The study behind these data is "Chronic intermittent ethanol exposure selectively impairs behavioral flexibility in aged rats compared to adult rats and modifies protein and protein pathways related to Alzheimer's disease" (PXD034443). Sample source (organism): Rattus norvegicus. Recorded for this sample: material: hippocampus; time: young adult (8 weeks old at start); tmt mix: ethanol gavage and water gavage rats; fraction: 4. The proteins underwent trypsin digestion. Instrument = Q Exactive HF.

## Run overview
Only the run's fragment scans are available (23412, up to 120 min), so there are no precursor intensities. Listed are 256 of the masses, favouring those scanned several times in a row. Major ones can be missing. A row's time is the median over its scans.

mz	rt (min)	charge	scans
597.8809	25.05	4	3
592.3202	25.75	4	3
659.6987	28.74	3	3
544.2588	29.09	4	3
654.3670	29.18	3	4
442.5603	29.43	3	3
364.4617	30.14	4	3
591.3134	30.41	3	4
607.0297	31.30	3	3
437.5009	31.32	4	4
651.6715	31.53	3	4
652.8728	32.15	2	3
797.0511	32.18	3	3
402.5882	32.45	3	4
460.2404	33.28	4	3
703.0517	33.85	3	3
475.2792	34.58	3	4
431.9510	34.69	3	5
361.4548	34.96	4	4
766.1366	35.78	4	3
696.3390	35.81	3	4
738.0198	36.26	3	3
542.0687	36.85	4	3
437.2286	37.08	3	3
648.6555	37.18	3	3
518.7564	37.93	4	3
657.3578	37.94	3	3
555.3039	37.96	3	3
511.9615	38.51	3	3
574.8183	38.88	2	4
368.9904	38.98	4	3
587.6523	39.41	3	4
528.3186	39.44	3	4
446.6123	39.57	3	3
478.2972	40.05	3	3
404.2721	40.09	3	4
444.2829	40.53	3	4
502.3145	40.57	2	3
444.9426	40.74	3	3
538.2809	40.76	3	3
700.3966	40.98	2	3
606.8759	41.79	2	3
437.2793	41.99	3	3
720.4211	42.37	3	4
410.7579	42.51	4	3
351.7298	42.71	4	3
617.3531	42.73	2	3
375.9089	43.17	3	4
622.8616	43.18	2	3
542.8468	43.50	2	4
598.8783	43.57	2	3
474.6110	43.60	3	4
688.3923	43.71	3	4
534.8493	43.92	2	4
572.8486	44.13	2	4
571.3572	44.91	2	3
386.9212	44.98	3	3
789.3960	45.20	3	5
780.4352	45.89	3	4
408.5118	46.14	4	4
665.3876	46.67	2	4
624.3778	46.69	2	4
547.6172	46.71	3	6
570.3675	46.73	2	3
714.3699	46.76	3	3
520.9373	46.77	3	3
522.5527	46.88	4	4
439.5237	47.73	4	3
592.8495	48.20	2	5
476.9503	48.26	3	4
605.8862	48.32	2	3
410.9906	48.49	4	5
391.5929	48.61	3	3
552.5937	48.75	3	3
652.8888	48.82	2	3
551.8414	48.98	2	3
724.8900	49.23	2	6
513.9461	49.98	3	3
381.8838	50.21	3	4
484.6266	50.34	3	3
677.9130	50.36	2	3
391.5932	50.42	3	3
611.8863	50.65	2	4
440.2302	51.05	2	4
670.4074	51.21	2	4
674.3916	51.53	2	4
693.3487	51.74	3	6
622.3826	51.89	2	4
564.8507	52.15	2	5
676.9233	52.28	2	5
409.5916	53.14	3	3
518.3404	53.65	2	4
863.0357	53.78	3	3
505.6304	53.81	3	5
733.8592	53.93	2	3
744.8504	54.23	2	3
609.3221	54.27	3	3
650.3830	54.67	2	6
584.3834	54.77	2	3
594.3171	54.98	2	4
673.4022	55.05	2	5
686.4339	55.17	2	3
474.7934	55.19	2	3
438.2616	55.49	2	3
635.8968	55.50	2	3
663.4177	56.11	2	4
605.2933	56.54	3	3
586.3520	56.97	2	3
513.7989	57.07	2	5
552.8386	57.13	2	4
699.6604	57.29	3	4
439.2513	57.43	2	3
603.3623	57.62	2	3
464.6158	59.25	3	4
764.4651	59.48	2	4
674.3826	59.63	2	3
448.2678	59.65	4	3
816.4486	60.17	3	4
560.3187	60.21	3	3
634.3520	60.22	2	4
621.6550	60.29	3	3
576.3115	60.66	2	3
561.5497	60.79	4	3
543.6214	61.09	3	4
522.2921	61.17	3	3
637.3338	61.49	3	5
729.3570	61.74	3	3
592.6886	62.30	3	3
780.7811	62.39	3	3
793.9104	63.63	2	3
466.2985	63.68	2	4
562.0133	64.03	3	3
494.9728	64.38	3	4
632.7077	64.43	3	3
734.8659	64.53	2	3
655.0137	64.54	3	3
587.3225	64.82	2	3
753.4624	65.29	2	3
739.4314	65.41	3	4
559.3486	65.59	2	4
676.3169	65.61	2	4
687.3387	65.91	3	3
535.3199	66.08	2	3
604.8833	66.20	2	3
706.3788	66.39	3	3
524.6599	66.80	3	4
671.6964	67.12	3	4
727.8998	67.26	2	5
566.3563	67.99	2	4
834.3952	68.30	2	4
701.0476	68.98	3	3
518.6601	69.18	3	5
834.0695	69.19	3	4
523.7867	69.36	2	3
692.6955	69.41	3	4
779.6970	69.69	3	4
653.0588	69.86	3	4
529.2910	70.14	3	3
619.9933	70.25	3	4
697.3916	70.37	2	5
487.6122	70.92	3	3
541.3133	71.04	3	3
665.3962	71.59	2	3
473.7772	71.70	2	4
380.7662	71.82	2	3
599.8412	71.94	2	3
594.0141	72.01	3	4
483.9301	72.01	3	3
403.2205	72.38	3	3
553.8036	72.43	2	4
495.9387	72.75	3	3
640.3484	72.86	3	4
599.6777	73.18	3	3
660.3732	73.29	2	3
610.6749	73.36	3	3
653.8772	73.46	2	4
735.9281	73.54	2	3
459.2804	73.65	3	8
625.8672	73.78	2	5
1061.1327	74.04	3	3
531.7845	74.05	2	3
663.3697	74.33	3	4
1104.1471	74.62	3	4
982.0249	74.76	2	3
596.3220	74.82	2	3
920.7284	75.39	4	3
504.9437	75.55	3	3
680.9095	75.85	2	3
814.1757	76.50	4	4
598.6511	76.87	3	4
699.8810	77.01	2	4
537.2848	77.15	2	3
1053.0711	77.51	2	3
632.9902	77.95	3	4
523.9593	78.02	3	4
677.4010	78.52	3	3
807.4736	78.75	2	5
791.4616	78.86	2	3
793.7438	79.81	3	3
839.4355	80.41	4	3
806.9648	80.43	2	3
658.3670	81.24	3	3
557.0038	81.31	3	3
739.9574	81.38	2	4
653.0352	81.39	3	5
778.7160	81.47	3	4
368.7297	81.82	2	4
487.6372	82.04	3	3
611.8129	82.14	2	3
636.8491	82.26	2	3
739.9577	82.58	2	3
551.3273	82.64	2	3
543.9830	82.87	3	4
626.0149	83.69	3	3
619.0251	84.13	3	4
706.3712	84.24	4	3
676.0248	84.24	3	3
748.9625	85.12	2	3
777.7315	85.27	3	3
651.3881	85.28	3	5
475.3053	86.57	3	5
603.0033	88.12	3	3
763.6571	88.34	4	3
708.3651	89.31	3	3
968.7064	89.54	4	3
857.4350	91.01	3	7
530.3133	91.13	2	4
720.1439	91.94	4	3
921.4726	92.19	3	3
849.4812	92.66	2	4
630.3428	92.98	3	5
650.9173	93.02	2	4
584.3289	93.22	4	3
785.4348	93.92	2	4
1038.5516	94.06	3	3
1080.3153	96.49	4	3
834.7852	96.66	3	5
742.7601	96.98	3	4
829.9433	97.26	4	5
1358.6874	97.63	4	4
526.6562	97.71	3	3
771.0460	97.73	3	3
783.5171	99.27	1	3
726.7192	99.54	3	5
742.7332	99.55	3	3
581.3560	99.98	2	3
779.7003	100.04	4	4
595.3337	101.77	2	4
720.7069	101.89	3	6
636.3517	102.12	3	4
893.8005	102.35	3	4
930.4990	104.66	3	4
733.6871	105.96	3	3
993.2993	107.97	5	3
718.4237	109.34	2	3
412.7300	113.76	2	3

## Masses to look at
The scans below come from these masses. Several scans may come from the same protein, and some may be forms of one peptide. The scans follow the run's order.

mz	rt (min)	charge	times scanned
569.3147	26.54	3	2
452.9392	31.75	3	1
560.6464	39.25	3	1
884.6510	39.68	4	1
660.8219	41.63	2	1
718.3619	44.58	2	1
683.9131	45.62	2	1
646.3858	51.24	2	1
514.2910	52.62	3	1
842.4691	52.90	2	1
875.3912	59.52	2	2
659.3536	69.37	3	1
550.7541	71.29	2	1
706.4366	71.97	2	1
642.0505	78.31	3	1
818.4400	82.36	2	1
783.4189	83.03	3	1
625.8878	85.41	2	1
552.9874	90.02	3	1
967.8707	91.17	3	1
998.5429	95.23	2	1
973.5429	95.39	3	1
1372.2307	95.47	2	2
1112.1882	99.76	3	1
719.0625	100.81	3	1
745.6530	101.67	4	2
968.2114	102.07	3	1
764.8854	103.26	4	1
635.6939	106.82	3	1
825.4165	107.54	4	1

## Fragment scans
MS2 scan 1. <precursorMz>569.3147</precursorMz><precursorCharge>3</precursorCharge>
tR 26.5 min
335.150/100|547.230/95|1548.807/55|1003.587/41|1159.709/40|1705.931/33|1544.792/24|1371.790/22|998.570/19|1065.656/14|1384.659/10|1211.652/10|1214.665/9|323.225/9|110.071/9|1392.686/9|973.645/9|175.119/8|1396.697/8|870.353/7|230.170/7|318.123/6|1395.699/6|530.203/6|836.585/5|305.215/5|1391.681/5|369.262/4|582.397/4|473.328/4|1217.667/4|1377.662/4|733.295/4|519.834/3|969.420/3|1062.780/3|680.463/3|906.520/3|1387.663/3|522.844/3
ID: (tmtpro)-K(tmtpro)VHADPDC(cam)R (confidence 0.99)
Explained peaks: Imm-H at 110.071; y1 at 175.119; intact tag at 305.215; y2-NH3 at 318.123; y2 at 335.150; b1^2+ at 369.262; b4^2+ at 522.844; y4-NH3 at 530.203; y4 at 547.230; y6 at 733.295; b2 at 836.585; y7 at 870.353; y8 at 969.420; b3 at 973.645; b5 at 1159.709; b7 at 1371.790; precursor at 1705.931

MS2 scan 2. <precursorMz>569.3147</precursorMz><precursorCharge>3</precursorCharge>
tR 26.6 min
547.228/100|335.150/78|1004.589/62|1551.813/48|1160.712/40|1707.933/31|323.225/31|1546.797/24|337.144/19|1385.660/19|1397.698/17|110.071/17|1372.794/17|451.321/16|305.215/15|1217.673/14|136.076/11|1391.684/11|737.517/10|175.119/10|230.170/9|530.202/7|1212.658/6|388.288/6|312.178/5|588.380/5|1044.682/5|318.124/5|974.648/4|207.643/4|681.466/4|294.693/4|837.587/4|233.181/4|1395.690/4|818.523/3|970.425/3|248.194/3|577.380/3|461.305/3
The same precursor as scan 1 and at about the same time. The peaks in common include that scan's y1, y2 and y4.
ID: (tmtpro)-K(tmtpro)VHADPDC(cam)R (confidence 0.99)
Explained peaks: Imm-H at 110.071; y1 at 175.119; intact tag at 305.215; y2-NH3 at 318.124; y2 at 335.150; y4-NH3 at 530.202; y4 at 547.228; b1 at 737.517; b4 at 1044.682

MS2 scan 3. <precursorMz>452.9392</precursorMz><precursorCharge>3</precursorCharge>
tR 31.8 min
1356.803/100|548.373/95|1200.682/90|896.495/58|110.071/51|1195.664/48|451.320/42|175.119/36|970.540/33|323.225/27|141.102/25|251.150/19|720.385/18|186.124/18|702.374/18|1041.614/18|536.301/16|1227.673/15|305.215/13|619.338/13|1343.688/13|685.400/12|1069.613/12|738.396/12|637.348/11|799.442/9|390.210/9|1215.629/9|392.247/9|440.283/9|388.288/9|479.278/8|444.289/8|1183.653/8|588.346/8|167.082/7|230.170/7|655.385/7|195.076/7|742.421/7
ID: (tmtpro)-RPGGPSNVLR (confidence 0.99)
Explained peaks: y1 at 175.119; intact tag at 305.215; y5 at 588.346; b4-NH3 at 655.385; y6 at 685.400; y7 at 742.421; y8 at 799.442; y9 at 896.495; b7 at 970.540; a8 at 1041.614; b8 at 1069.613; precursor at 1356.803

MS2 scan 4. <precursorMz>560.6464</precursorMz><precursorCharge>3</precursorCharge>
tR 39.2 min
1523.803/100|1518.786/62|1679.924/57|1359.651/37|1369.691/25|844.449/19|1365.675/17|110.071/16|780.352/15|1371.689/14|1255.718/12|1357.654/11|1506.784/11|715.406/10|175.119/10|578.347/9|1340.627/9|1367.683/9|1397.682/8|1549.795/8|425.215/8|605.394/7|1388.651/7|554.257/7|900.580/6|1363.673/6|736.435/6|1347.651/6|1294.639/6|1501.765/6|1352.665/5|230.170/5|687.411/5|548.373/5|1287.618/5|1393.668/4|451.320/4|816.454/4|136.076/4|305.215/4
ID: (tmtpro)-YK(tmtpro)PEEYSR (confidence 0.70)
Explained peaks: Imm-Y at 136.076; y1 at 175.119; intact tag at 305.215; y3 at 425.215; y4 at 554.257; y6 at 780.352; b2 at 900.580; b5 at 1255.718; precursor at 1679.924

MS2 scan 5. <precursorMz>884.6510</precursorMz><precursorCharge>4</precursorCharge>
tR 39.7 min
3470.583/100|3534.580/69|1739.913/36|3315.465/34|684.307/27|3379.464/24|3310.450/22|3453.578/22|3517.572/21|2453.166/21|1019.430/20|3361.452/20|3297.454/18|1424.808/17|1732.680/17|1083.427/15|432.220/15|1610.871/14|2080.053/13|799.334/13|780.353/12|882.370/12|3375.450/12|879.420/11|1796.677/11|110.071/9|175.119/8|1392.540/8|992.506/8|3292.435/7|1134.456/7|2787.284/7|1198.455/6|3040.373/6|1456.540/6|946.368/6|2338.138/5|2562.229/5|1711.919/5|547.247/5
ID: (tmtpro)-GEC(cam)EVLK(tmtpro)GEEPQDEEDHM(ox)DHDQER (confidence 0.99)
Explained peaks: Imm-H at 110.071; y1 at 175.119; y3 at 432.220; y4 at 547.247; y5 at 684.307; b4 at 780.353; y6 at 799.334; b5 at 879.420; y7-CH4SO at 882.370; y7 at 946.368; b6 at 992.506; y8-CH4SO at 1019.430; y8 at 1083.427; y9-CH4SO at 1134.456; y9 at 1198.455; y11-CH4SO at 1392.540; b7 at 1424.808; y11 at 1456.540; b9 at 1610.871; a10 at 1711.919; y14-CH4SO at 1732.680; b10 at 1739.913; y14 at 1796.677; b13 at 2080.053; b15 at 2338.138; b16 at 2453.166; b21-CH4SO at 3040.373; b23 at 3361.452

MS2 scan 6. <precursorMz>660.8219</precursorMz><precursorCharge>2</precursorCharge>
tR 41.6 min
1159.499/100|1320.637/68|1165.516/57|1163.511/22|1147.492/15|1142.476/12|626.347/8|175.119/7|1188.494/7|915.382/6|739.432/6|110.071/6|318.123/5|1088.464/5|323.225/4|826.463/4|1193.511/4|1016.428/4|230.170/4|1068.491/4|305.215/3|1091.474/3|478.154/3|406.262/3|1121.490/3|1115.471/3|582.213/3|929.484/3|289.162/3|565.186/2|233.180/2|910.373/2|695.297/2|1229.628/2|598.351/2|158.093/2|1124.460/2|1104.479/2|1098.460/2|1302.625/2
ID: (tmtpro)-TGYLSC(cam)C(cam)R (confidence 0.85)
Explained peaks: y1-NH3 at 158.093; y1 at 175.119; intact tag at 305.215; y2-NH3 at 318.123; b1 at 406.262; y3-NH3 at 478.154; y4-NH3 at 565.186; y4 at 582.213; a3 at 598.351; b3 at 626.347; y5 at 695.297; b4 at 739.432; b5 at 826.463; y7 at 915.382; precursor at 1320.637

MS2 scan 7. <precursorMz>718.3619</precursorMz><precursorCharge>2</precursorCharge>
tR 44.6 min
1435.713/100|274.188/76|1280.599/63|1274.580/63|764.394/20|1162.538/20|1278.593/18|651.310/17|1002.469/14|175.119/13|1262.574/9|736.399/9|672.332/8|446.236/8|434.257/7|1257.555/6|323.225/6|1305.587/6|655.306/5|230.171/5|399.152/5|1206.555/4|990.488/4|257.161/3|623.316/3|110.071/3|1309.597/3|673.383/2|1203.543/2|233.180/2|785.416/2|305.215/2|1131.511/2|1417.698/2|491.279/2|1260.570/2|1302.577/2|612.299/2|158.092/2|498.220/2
ID: (tmtpro)-EGC(cam)IPEGDVR (confidence 0.99)
Explained peaks: y1-NH3 at 158.092; y1 at 175.119; y2-NH3 at 257.161; y2 at 274.188; intact tag at 305.215; PEGD internal at 399.152; b1 at 434.257; y4 at 446.236; b2 at 491.279; PEGDV internal at 498.220; a3 at 623.316; b3 at 651.310; y6-NH3 at 655.306; y6 at 672.332; a4 at 736.399; b4 at 764.394; y7 at 785.416; b6 at 990.488; y9 at 1002.469; b8 at 1162.538; precursor at 1435.713

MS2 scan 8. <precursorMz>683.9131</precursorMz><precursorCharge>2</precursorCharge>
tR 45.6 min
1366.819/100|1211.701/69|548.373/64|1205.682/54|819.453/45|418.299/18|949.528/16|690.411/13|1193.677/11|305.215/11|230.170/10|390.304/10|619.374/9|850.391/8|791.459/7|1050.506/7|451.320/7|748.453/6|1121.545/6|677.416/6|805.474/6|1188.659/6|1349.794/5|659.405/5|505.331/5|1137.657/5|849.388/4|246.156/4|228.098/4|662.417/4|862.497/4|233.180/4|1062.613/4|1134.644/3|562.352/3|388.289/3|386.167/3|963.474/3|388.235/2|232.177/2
ID: (tmtpro)-IGPSQEK(tmtpro) (confidence 0.60)
Explained peaks: intact tag at 305.215; a1 at 390.304; b1 at 418.299; y1 at 451.320; y2-H2O at 562.352; b4 at 659.405; y3-H2O at 690.411; y6 at 949.528; precursor at 1366.819

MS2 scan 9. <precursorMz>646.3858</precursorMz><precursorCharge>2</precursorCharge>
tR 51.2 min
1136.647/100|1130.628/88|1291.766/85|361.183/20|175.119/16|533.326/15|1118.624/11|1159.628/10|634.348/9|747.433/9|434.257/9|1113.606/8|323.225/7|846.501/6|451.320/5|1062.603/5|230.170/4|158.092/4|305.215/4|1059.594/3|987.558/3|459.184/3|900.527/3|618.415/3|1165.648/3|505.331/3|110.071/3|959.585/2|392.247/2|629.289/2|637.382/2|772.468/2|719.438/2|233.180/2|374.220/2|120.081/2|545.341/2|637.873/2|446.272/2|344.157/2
ID: (tmtpro)-SQNIVLSAR (confidence 0.90)
Explained peaks: y1-NH3 at 158.092; y1 at 175.119; intact tag at 305.215; b1 at 392.247; y4 at 446.272; y5 at 545.341; b3 at 634.348; precursor-H2O^2+ at 637.382; precursor-NH3^2+ at 637.873; a4 at 719.438; b4 at 747.433; y7 at 772.468; b5 at 846.501; y8 at 900.527; b6 at 959.585; precursor at 1291.766

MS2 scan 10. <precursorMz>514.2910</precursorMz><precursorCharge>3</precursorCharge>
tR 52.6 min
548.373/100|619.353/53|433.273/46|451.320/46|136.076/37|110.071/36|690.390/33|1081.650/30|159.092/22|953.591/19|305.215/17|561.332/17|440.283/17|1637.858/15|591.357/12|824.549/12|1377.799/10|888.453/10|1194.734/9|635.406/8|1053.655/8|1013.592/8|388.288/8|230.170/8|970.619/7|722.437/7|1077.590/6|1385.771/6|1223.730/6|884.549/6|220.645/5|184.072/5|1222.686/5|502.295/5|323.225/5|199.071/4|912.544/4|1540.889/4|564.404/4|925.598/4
ID: (tmtpro)-QWAESSPK(tmtpro) (confidence 0.99)
Explained peaks: Imm-W at 159.092; intact tag at 305.215; b1 at 433.273; y1 at 451.320; y2 at 548.373; a2 at 591.357; b2 at 619.353; y3 at 635.406; b3 at 690.390; y4 at 722.437; b5-H2O at 888.453

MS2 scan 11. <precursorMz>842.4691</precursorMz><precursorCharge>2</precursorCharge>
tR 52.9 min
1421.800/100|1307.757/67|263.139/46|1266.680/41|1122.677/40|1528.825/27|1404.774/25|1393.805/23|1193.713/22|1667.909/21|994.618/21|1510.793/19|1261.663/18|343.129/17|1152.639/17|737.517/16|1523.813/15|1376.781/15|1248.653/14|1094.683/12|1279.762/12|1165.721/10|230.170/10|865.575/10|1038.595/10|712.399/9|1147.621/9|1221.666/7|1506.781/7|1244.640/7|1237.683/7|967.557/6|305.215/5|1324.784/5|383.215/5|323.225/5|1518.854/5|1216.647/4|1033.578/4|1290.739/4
ID: (tmtpro)-K(tmtpro)QEQANNPF (confidence 0.99)
Explained peaks: y2 at 263.139; intact tag at 305.215; b1 at 737.517; b2 at 865.575; b3 at 994.618; a4 at 1094.683; b4 at 1122.677; a5 at 1165.721; b5 at 1193.713; a6 at 1279.762; b6-NH3 at 1290.739; b6 at 1307.757; a7 at 1393.805; b7-NH3 at 1404.774; b7 at 1421.800; b8 at 1518.854

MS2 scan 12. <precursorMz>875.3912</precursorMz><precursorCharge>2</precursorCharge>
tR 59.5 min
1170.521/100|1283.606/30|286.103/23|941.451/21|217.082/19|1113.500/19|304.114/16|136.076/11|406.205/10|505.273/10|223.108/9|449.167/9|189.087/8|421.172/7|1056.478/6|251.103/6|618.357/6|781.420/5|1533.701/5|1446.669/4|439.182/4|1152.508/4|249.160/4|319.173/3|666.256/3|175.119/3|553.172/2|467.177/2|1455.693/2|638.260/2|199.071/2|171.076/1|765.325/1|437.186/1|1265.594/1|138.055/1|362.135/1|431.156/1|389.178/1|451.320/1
ID: none found

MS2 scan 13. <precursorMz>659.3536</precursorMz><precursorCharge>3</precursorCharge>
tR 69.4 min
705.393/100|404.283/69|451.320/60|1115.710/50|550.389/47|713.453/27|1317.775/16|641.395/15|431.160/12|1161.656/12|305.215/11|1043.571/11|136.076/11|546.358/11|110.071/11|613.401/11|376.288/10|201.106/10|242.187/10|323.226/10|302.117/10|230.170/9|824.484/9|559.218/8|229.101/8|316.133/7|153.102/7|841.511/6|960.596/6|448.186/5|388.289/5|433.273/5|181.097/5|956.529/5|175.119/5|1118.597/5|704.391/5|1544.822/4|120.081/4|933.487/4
ID: (tmtpro)-VPGM(ox)PMSDQYVK(tmtpro) (confidence 0.98)
Explained peaks: Imm-Y at 136.076; PM-CO internal at 201.106; PM internal at 229.101; PGM(ox) internal at 302.117; intact tag at 305.215; PMS internal at 316.133; a1 at 376.288; b1 at 404.283; PMSD internal at 431.160; y1 at 451.320; y2 at 550.389; PMSDQ internal at 559.218; b4-CH4SO at 641.395; b4 at 705.393; y3 at 713.453; y4-NH3 at 824.484; y4 at 841.511; b6 at 933.487; y6 at 1043.571

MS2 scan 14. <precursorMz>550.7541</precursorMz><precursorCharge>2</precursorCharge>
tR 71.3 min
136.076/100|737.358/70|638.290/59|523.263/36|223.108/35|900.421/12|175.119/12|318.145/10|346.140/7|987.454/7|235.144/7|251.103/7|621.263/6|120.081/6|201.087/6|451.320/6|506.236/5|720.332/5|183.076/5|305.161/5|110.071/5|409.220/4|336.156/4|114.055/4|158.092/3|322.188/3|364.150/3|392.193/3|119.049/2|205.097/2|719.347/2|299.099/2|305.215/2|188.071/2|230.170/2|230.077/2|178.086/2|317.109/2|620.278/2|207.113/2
ID: (ac)-ASYVDNSFR (confidence 0.99)
Explained peaks: b1 at 114.055; Imm-F at 120.081; Imm-Y at 136.076; y1-NH3 at 158.092; y1 at 175.119; b2-H2O at 183.076; b2 at 201.087; SY-CO internal at 223.108; DN internal at 230.077; SY internal at 251.103; DNS-H2O internal at 299.099; y2-NH3 at 305.161; DNS internal at 317.109; y2 at 322.188; a3 at 336.156; b3-H2O at 346.140; b3 at 364.150; y3-NH3 at 392.193; y3 at 409.220; y4-NH3 at 506.236; y4 at 523.263; y5-H2O at 620.278; y5-NH3 at 621.263; y5 at 638.290; y6-H2O at 719.347; y6-NH3 at 720.332; y6 at 737.358; y7 at 900.421; y8 at 987.454

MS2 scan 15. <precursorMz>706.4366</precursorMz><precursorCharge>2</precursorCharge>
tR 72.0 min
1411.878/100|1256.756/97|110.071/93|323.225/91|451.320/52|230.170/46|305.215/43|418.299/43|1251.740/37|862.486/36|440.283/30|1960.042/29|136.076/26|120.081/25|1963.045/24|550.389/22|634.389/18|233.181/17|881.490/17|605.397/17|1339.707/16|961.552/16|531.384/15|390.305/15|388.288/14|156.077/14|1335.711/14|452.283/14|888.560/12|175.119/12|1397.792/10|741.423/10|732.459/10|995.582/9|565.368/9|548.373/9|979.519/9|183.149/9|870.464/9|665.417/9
ID: (tmtpro)-LLSEDVK(tmtpro) (confidence 0.50); alternatively (tmtpro)-LISEDVK(tmtpro) (confidence 0.50)
The sequence fits with Ile and with Leu.
Explained peaks under the best match: intact tag at 305.215; a1 at 390.305; b1 at 418.299; y1 at 451.320; b2 at 531.384; y2 at 550.389; y3 at 665.417; b5 at 862.486; y5 at 881.490; b6 at 961.552

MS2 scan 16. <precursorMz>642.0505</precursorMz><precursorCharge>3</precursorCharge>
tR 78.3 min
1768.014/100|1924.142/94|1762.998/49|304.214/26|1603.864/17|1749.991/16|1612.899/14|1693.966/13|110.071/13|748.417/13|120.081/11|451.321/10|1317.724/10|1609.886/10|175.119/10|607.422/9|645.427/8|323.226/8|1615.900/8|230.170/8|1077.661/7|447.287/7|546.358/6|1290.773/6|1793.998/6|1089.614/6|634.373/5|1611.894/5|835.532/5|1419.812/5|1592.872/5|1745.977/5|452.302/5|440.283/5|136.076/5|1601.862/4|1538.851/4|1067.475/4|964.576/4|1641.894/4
ID: (tmtpro)-SLENVLEIN(deam)K(tmtpro)R (confidence 0.99)
Explained peaks: y1 at 175.119; y2^2+ at 304.214; y2 at 607.422; b3 at 634.373; b4 at 748.417; y4 at 835.532; y5 at 964.576; y6 at 1077.661; b7 at 1089.614; y8 at 1290.773; b9 at 1317.724; y9 at 1419.812; precursor at 1924.142

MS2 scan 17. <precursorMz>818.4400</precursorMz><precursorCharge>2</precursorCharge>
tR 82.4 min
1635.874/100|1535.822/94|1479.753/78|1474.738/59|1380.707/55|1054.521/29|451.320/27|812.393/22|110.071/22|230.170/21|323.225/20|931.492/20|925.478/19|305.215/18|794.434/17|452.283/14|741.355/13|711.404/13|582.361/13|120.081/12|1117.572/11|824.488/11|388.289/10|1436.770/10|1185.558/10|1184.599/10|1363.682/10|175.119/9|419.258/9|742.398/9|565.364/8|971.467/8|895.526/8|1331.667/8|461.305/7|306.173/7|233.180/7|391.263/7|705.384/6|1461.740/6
ID: (tmtpro)-FC(cam)EALEMK(tmtpro) (confidence 0.99)
Explained peaks: Imm-F at 120.081; intact tag at 305.215; y1 at 451.320; b1 at 452.283; y2 at 582.361; y3 at 711.404; b3 at 741.355; b4 at 812.393; y4 at 824.488; y5 at 895.526; b5 at 925.478; b6 at 1054.521; y7 at 1184.599; b7 at 1185.558; precursor at 1635.874

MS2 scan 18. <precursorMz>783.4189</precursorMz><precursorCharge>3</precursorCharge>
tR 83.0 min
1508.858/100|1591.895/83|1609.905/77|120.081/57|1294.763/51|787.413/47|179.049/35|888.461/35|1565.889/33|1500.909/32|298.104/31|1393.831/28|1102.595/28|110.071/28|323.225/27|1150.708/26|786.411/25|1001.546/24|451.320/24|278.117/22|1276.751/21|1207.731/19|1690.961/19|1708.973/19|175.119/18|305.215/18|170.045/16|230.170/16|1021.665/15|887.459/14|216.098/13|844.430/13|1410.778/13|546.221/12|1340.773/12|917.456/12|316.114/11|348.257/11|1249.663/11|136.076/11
ID: (tmtpro)-K(tmtpro)VNAEGSVDTVFSQVC(cam) (confidence 0.99)
Explained peaks: Imm-F at 120.081; y1 at 179.049; SQ internal at 216.098; y2 at 278.117; intact tag at 305.215; b4 at 1021.665; b5 at 1150.708; b6 at 1207.731; b7-H2O at 1276.751; b7 at 1294.763; b8 at 1393.831; b9 at 1508.858; b10-H2O at 1591.895; b10 at 1609.905; b11-H2O at 1690.961; b11 at 1708.973

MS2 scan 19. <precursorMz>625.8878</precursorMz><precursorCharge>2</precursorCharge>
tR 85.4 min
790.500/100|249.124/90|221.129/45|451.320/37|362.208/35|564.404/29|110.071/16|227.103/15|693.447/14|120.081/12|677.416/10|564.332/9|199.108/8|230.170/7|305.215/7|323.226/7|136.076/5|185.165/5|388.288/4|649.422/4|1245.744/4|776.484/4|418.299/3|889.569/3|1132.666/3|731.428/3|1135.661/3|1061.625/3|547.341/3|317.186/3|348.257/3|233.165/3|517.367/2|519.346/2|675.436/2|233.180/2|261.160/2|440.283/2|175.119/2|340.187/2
ID: TFLVPEIK(tmtpro) (confidence 0.99)
Explained peaks: Imm-F at 120.081; PE-CO internal at 199.108; a2 at 221.129; PE internal at 227.103; FL-CO internal at 233.165; b2 at 249.124; FL internal at 261.160; intact tag at 305.215; PEI internal at 340.187; b3 at 362.208; y1 at 451.320; y2 at 564.404; y3-H2O at 675.436; y3 at 693.447; y4 at 790.500; y5 at 889.569

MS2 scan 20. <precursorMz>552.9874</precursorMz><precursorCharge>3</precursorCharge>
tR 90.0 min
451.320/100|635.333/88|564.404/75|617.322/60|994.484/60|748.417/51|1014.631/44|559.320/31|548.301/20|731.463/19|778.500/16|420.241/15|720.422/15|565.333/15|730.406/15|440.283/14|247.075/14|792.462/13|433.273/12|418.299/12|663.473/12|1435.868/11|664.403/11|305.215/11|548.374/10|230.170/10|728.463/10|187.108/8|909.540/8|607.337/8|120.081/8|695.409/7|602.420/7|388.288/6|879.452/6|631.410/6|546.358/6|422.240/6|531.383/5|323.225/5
ID: (tmtpro)-DQSIMDVLK(tmtpro) (confidence 0.99)
Explained peaks: MD internal at 247.075; intact tag at 305.215; b1 at 420.241; y1 at 451.320; b2 at 548.301; y2 at 564.404; a3 at 607.337; b3-H2O at 617.322; b3 at 635.333; y3 at 663.473; a4 at 720.422; b4-H2O at 730.406; b4 at 748.417; y4 at 778.500; b5 at 879.452; y5 at 909.540; b6 at 994.484

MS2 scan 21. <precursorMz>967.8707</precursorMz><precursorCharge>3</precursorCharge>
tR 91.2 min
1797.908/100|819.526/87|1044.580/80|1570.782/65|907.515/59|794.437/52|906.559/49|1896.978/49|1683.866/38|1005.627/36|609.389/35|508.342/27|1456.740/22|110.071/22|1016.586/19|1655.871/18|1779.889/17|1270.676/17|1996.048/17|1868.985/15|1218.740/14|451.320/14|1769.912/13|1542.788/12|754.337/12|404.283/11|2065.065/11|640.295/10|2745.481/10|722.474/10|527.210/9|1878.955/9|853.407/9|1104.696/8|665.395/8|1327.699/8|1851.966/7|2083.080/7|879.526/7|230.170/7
ID: (tmtpro)-VNFEIHPEGENINVVSPLTGK(tmtpro) (confidence 0.99)
Explained peaks: Imm-H at 110.071; b1 at 404.283; y1 at 451.320; y2 at 508.342; PEGEN internal at 527.210; y3 at 609.389; PEGENI internal at 640.295; b3 at 665.395; y4 at 722.474; b4 at 794.437; y5 at 819.526; a5 at 879.526; y6 at 906.559; b5 at 907.515; y7 at 1005.627; a6 at 1016.586; b6 at 1044.580; y8 at 1104.696; y9 at 1218.740; b8 at 1270.676; b9 at 1327.699; b10 at 1456.740; a11 at 1542.788; b11 at 1570.782; a12 at 1655.871; b12 at 1683.866; a13 at 1769.912; b13-H2O at 1779.889; b13 at 1797.908; a14 at 1868.985; b14-H2O at 1878.955; b14 at 1896.978; b15 at 1996.048; b16-H2O at 2065.065; b16 at 2083.080

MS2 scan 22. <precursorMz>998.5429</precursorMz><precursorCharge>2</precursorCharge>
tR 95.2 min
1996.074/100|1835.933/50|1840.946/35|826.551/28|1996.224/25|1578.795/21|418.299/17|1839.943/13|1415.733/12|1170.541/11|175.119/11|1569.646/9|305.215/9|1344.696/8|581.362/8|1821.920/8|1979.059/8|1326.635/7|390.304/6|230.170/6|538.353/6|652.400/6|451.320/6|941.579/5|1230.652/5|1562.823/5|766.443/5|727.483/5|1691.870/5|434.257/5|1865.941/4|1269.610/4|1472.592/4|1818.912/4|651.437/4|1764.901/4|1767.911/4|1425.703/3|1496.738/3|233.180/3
ID: (tmtpro)-LYANC(cam)EDVGVAILVR (confidence 0.99)
Explained peaks: y1 at 175.119; intact tag at 305.215; a1 at 390.304; b1 at 418.299; b2 at 581.362; b3 at 652.400; y7 at 727.483; b4 at 766.443; y8 at 826.551; y9 at 941.579; b7 at 1170.541; y11 at 1230.652; b8 at 1269.610; b9 at 1326.635; y12 at 1344.696; y13 at 1415.733; b10 at 1425.703; b11 at 1496.738; y14 at 1578.795

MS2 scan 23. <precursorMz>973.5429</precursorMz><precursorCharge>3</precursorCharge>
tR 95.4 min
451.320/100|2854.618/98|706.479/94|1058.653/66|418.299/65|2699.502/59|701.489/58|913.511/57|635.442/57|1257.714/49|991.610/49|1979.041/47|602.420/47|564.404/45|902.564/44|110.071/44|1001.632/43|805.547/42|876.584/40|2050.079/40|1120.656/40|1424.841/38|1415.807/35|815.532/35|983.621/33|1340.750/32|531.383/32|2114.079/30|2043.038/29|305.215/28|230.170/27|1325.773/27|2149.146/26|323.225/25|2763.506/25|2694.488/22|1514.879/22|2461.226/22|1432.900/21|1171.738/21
ID: (tmtpro)-ILAVNSVGLEDVM(ox)HEDAVAALK(tmtpro) (confidence 0.99)
Explained peaks: Imm-H at 110.071; intact tag at 305.215; b1 at 418.299; y1 at 451.320; b2 at 531.383; y2 at 564.404; b3 at 602.420; y3 at 635.442; b4 at 701.489; y4 at 706.479; y5 at 805.547; b5 at 815.532; y6 at 876.584; b6 at 902.564; b7-H2O at 983.621; y7 at 991.610; b7 at 1001.632; b8 at 1058.653; y8 at 1120.656; b9 at 1171.738; y9 at 1257.714; y10-CH4SO at 1340.750; b11 at 1415.807; b12 at 1514.879; b16-CH4SO at 1979.041; b16 at 2043.038; b17-CH4SO at 2050.079; b17 at 2114.079; b18-CH4SO at 2149.146

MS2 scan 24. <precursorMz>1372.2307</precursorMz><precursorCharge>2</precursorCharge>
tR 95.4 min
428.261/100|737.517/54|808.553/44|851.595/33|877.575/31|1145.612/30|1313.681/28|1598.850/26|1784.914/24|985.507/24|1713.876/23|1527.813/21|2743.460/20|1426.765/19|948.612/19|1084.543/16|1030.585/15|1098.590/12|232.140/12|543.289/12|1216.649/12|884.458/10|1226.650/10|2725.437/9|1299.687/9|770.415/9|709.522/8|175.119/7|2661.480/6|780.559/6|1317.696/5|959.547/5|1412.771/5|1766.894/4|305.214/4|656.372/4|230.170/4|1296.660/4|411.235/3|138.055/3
ID: (tmtpro)-K(tmtpro)AC(triox)ADATLSQITNNIDPVGR (confidence 0.90)
Explained peaks: y1 at 175.119; y2 at 232.140; intact tag at 305.214; y4-NH3 at 411.235; y4 at 428.261; y5 at 543.289; y6 at 656.372; a1 at 709.522; b1 at 737.517; y7 at 770.415; a2 at 780.559; b2 at 808.553; y8 at 884.458; b3 at 959.547; y9 at 985.507; b4 at 1030.585; y10 at 1098.590; b5 at 1145.612; b6 at 1216.649; y11 at 1226.650; y12-NH3 at 1296.660; b7-H2O at 1299.687; y12 at 1313.681; b7 at 1317.696; b8-H2O at 1412.771; y13 at 1426.765; y14 at 1527.813; y15 at 1598.850; y16 at 1713.876; y17-H2O at 1766.894; y17 at 1784.914; precursor at 2743.460

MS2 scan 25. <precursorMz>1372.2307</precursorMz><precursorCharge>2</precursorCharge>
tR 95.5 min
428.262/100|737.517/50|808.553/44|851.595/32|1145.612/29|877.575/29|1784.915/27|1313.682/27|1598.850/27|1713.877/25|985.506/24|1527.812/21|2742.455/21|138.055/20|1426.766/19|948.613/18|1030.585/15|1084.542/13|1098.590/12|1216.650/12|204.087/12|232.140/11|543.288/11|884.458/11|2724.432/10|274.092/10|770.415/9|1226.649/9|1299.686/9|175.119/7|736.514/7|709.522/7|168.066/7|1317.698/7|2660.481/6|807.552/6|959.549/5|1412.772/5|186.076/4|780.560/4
Same precursor as scan 24 and at about the same time. Shared peaks include scan 24's y10, y11, y12, y13, y14, y15, y16 and y17.
ID: (tmtpro)-K(tmtpro)AC(triox)ADATLSQITNNIDPVGR (confidence 0.90)
Explained peaks: y1 at 175.119; y2 at 232.140; y4 at 428.262; y5 at 543.288; a1 at 709.522; b1 at 737.517; y7 at 770.415; a2 at 780.560; b2 at 808.553; y8 at 884.458; b3 at 959.549; y9 at 985.506; b4 at 1030.585; y10 at 1098.590; b5 at 1145.612; b6 at 1216.650; y11 at 1226.649; b7-H2O at 1299.686; y12 at 1313.682; b7 at 1317.698; b8-H2O at 1412.772; y13 at 1426.766; y14 at 1527.812; y15 at 1598.850; y16 at 1713.877; y17 at 1784.915

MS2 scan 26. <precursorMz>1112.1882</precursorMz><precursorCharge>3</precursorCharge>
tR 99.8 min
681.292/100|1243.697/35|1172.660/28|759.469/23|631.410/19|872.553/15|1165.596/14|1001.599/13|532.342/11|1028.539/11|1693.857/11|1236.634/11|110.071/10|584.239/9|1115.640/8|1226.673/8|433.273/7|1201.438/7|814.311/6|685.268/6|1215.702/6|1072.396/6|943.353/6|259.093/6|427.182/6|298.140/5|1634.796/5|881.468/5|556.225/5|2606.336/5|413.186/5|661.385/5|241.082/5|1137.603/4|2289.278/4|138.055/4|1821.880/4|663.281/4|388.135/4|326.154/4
ID: (tmtpro)-QVVQLENGAPAEEEEEEEEPIPPMSSY (confidence 0.90)
Explained peaks: EE-H2O internal at 241.082; EE internal at 259.093; PAE internal at 298.140; PPM internal at 326.154; EEE internal at 388.135; PPMS internal at 413.186; PAEE internal at 427.182; b1 at 433.273; b2 at 532.342; PAEEE internal at 556.225; y5 at 584.239; b3 at 631.410; y6-H2O at 663.281; y6 at 681.292; PAEEEE internal at 685.268; b4 at 759.469; b5 at 872.553; b6 at 1001.599; b7 at 1115.640; b8 at 1172.660; a9 at 1215.702; b9-NH3 at 1226.673; b9 at 1243.697

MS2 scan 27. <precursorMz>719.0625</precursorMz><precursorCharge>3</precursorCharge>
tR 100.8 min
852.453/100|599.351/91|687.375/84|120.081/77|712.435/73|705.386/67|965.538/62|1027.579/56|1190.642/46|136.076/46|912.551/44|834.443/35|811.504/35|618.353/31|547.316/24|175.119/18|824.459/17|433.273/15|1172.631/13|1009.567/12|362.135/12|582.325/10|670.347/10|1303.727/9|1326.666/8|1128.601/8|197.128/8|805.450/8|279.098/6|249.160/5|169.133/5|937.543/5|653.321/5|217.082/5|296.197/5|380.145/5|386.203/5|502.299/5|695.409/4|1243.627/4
ID: (tmtpro)-QNASFLYDTVLPVVER (confidence 0.99)
Explained peaks: Imm-F at 120.081; Imm-Y at 136.076; PV-CO internal at 169.133; y1 at 175.119; PV internal at 197.128; DT internal at 217.082; YD internal at 279.098; PVV internal at 296.197; YDT-H2O internal at 362.135; YDT internal at 380.145; y3-NH3 at 386.203; b1 at 433.273; y4 at 502.299; b2 at 547.316; y5-NH3 at 582.325; y5 at 599.351; b3 at 618.353; b4-H2O at 687.375; y6-NH3 at 695.409; b4 at 705.386; y6 at 712.435; y7 at 811.504; a5 at 824.459; b5-H2O at 834.443; b5 at 852.453; y8 at 912.551; a6 at 937.543; b6 at 965.538; y9-H2O at 1009.567; y9 at 1027.579; b7 at 1128.601; y10-H2O at 1172.631; y10 at 1190.642; b8 at 1243.627; y11 at 1303.727; b9-H2O at 1326.666

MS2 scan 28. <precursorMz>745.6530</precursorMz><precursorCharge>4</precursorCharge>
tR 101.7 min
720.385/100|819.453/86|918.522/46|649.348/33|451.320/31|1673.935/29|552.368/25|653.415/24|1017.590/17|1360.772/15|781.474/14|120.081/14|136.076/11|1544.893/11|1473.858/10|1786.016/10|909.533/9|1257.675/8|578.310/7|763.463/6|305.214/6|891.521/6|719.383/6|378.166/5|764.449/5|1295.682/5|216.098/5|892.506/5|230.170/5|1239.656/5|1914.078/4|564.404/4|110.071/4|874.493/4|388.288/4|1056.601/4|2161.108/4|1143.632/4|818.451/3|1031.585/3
ID: (tmtpro)-DSAAAVVVYDITNVNSFQQTTK(tmtpro) (confidence 0.99)
Explained peaks: Imm-F at 120.081; Imm-Y at 136.076; TN internal at 216.098; intact tag at 305.214; VYD internal at 378.166; y1 at 451.320; y2 at 552.368; b3 at 578.310; b4 at 649.348; y3 at 653.415; b5 at 720.385; y4-H2O at 763.463; y4-NH3 at 764.449; y4 at 781.474; b6 at 819.453; y5-H2O at 891.521; y5-NH3 at 892.506; y5 at 909.533; b7 at 918.522; b8 at 1017.590; y6 at 1056.601; y7 at 1143.632; y8-H2O at 1239.656; y8 at 1257.675; b10 at 1295.682

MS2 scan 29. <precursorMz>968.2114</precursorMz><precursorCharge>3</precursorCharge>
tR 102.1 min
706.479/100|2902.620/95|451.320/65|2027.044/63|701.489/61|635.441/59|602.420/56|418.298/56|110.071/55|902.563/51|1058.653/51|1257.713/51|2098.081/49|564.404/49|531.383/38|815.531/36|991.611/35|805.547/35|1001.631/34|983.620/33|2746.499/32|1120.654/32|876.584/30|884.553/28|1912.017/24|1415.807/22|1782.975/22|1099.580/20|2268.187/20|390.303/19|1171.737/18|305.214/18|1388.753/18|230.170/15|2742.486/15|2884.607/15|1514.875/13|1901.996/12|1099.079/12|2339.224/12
Compared with scan 23, the neutral mass is about 15.99 Da lighter. The peaks in common include scan 23's y2, y3, y4, y5, y6, y7, y8 and y9. Moved by the same mass: scan 23's b16 to 2027.044, b17 to 2098.081.
ID: (tmtpro)-ILAVNSVGLEDVMHEDAVAALK(tmtpro) (confidence 0.99)
Explained peaks: Imm-H at 110.071; intact tag at 305.214; a1 at 390.303; b1 at 418.298; y1 at 451.320; b2 at 531.383; y2 at 564.404; b3 at 602.420; y3 at 635.441; b4 at 701.489; y4 at 706.479; y5 at 805.547; b5 at 815.531; y6 at 876.584; b6-H2O at 884.553; b6 at 902.563; b7-H2O at 983.620; y7 at 991.611; b7 at 1001.631; b8 at 1058.653; b18^2+ at 1099.079; b18^2+ isotope at 1099.580; y8 at 1120.654; b9 at 1171.737; y9 at 1257.713; y10 at 1388.753; b11 at 1415.807; b12 at 1514.875; b14 at 1782.975; y15 at 1901.996; b15 at 1912.017; b16 at 2027.044; b17 at 2098.081; b19 at 2268.187; b20 at 2339.224; precursor at 2902.620

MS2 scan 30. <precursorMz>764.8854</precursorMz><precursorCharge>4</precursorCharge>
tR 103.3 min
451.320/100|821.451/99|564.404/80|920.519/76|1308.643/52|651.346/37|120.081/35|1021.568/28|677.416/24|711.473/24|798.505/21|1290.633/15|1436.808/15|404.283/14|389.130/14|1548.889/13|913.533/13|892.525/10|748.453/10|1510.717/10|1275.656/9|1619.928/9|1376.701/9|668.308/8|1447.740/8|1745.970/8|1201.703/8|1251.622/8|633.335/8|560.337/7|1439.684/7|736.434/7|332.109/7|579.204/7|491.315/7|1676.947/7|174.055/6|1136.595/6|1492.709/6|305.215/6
ID: (tmtpro)-VSC(cam)LGVTDDGMAVATGSW(diox)DSFLK(tmtpro) (confidence 0.85)
Explained peaks: Imm-F at 120.081; intact tag at 305.215; TDD internal at 332.109; TDDG internal at 389.130; b1 at 404.283; y1 at 451.320; b2 at 491.315; y2 at 564.404; b3-H2O at 633.335; b3 at 651.346; y3 at 711.473; y4 at 798.505; b5 at 821.451; a6 at 892.525; y5 at 913.533; b6 at 920.519; b7 at 1021.568; b8 at 1136.595; b9 at 1251.622; y8 at 1275.656; b10-H2O at 1290.633; b10 at 1308.643; y9 at 1376.701; b11 at 1439.684; y10 at 1447.740; b12-H2O at 1492.709; b12 at 1510.717

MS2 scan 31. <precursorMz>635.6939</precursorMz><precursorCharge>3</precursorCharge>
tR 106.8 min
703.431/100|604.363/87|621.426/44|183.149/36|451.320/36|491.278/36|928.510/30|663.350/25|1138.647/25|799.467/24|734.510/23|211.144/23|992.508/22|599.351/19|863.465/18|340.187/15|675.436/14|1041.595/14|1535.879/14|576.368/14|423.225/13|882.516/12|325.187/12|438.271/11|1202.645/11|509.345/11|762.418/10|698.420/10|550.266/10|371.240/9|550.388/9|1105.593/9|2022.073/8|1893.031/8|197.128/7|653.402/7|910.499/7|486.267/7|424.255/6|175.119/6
ID: (tmtpro)-GELVPLETVLDM(ox)LR (confidence 0.99)
Explained peaks: y1 at 175.119; PL-CO internal at 183.149; VP internal at 197.128; PL internal at 211.144; PLE internal at 340.187; y3-CH4SO at 371.240; y4-CH4SO at 486.267; b2 at 491.278; y4 at 550.266; a3 at 576.368; y5-CH4SO at 599.351; b3 at 604.363; y5 at 663.350; a4 at 675.436; y6-CH4SO at 698.420; b4 at 703.431; y6 at 762.418; y7-CH4SO at 799.467; y7 at 863.465; y8-CH4SO at 928.510; y8 at 992.508; y9-CH4SO at 1041.595; y9 at 1105.593; y10-CH4SO at 1138.647; y10 at 1202.645

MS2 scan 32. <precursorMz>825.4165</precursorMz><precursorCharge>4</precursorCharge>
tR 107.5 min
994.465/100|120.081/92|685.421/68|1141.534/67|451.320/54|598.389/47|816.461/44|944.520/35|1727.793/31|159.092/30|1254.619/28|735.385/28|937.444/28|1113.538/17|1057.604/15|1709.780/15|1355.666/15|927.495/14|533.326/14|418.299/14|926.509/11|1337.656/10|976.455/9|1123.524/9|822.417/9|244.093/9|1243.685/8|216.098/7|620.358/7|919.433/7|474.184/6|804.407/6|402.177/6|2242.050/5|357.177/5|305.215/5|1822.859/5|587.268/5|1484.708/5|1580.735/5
ID: (tmtpro)-IDSDSDGFLTENELSQWIQMSFK(tmtpro) (confidence 0.99)
Explained peaks: Imm-F at 120.081; Imm-W at 159.092; SQ internal at 216.098; EN internal at 244.093; intact tag at 305.215; NEL internal at 357.177; SQW internal at 402.177; b1 at 418.299; y1 at 451.320; TENE internal at 474.184; b2 at 533.326; y2 at 598.389; b3 at 620.358; y3 at 685.421; b4 at 735.385; b5-H2O at 804.407; y4 at 816.461; b5 at 822.417; b6-H2O at 919.433; y5-H2O at 926.509; y5-NH3 at 927.495; b6 at 937.444; y5 at 944.520; b7-H2O at 976.455; b7 at 994.465; y6 at 1057.604; a8 at 1113.538; b8-H2O at 1123.524; b8 at 1141.534; y7 at 1243.685; b9 at 1254.619; b10-H2O at 1337.656; b10 at 1355.666; b11 at 1484.708; b12-H2O at 1580.735; b13-H2O at 1709.780; b13 at 1727.793; b14-H2O at 1822.859; b17 at 2242.050

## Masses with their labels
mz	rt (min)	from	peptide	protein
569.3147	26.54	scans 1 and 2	(tmtpro)-K(tmtpro)VHADPDC(cam)R	RCG57798, isoform CRA_a (A6JHL9)
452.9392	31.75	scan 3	(tmtpro)-RPGGPSNVLR	Vps53
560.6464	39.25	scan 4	(tmtpro)-YK(tmtpro)PEEYSR (uncertain)	Dlg4, if the peptide is right
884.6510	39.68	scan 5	(tmtpro)-GEC(cam)EVLK(tmtpro)GEEPQDEEDHM(ox)DHDQER	Ap3d1
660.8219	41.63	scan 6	(tmtpro)-TGYLSC(cam)C(cam)R	Gnb1 (or a close relative)
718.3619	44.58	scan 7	(tmtpro)-EGC(cam)IPEGDVR	Adgrl2
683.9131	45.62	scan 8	(tmtpro)-IGPSQEK(tmtpro) (uncertain)	-
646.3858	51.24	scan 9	(tmtpro)-SQNIVLSAR	Nbas
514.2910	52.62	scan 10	(tmtpro)-QWAESSPK(tmtpro)	Tns3
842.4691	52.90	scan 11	(tmtpro)-K(tmtpro)QEQANNPF	Ap3d1
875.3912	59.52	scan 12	unlabelled	-
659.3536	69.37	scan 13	(tmtpro)-VPGM(ox)PMSDQYVK(tmtpro)	Ap3d1
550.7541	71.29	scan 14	(ac)-ASYVDNSFR	Rapgef2
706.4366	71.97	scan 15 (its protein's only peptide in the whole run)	(tmtpro)-LLSEDVK(tmtpro) (I or L uncertain)	Ptpn2 (or a close relative) (rests on one peptide)
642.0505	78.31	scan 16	(tmtpro)-SLENVLEIN(deam)K(tmtpro)R	Dlg4
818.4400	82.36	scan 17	(tmtpro)-FC(cam)EALEMK(tmtpro)	Adgrl2
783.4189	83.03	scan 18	(tmtpro)-K(tmtpro)VNAEGSVDTVFSQVC(cam)	Ak1
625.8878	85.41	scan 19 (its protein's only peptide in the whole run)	TFLVPEIK(tmtpro)	Camsap3 (rests on one peptide)
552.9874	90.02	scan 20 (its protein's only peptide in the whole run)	(tmtpro)-DQSIMDVLK(tmtpro)	Ubr3 (rests on one peptide)
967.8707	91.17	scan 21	(tmtpro)-VNFEIHPEGENINVVSPLTGK(tmtpro)	Nbas
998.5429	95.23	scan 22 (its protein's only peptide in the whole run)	(tmtpro)-LYANC(cam)EDVGVAILVR	Cygb (rests on one peptide)
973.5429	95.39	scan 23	(tmtpro)-ILAVNSVGLEDVM(ox)HEDAVAALK(tmtpro)	Dlg4
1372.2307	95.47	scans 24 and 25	(tmtpro)-K(tmtpro)AC(triox)ADATLSQITNNIDPVGR	Gnb1
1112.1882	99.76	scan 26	(tmtpro)-QVVQLENGAPAEEEEEEEEPIPPMSSY	Ap3d1
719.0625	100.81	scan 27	(tmtpro)-QNASFLYDTVLPVVER	Exoc8
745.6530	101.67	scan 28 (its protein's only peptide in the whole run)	(tmtpro)-DSAAAVVVYDITNVNSFQQTTK(tmtpro)	Rab6a (rests on one peptide)
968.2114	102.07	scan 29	(tmtpro)-ILAVNSVGLEDVMHEDAVAALK(tmtpro)	Dlg4
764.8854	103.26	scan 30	(tmtpro)-VSC(cam)LGVTDDGMAVATGSW(diox)DSFLK(tmtpro)	Gnb1 (or a close relative)
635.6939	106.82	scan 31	(tmtpro)-GELVPLETVLDM(ox)LR	Ak1
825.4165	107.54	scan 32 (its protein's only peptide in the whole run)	(tmtpro)-IDSDSDGFLTENELSQWIQMSFK(tmtpro)	Rcn2 (rests on one peptide)

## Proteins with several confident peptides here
- Scans 5, 11, 13 and 26: 4 peptides of AP-3 complex subunit delta-1 (Ap3d1, F7F0K5). These scans cover residues 673-681, 715-726, 896-919 and 947-973 of its 1204 residues.
- Scans 6, 24, 25 and 30: 3 peptides of Guanine nucleotide-binding protein G(I)/G(S)/G(T) subunit beta-1 (Gnb1, P54311). These scans cover residues 23-42, 143-150 and 315-337 of its 340 residues. 2 of the peptides could also come from a close relative.
- Scans 7 and 17: 2 peptides of Adhesion G protein-coupled receptor L2 (Adgrl2, O88923). These scans cover residues 472-479 and 1468-1477 of its 1487 residues.
- Scans 9 and 21: 2 peptides of NBAS subunit of NRZ tethering complex (Nbas, F1M0U5). These scans cover residues 756-764 and 1403-1423 of its 2393 residues.
- Scans 16, 23 and 29: 2 peptides of Disks large homolog 4 (Dlg4, P31016). These scans cover residues 212-233 and 654-664 of its 724 residues. Scan 4 may belong here too.
- Scans 18 and 31: 2 peptides of Adenylate kinase isoenzyme 1 (Ak1, P39069). These scans cover residues 64-77 and 172-187 of its 194 residues.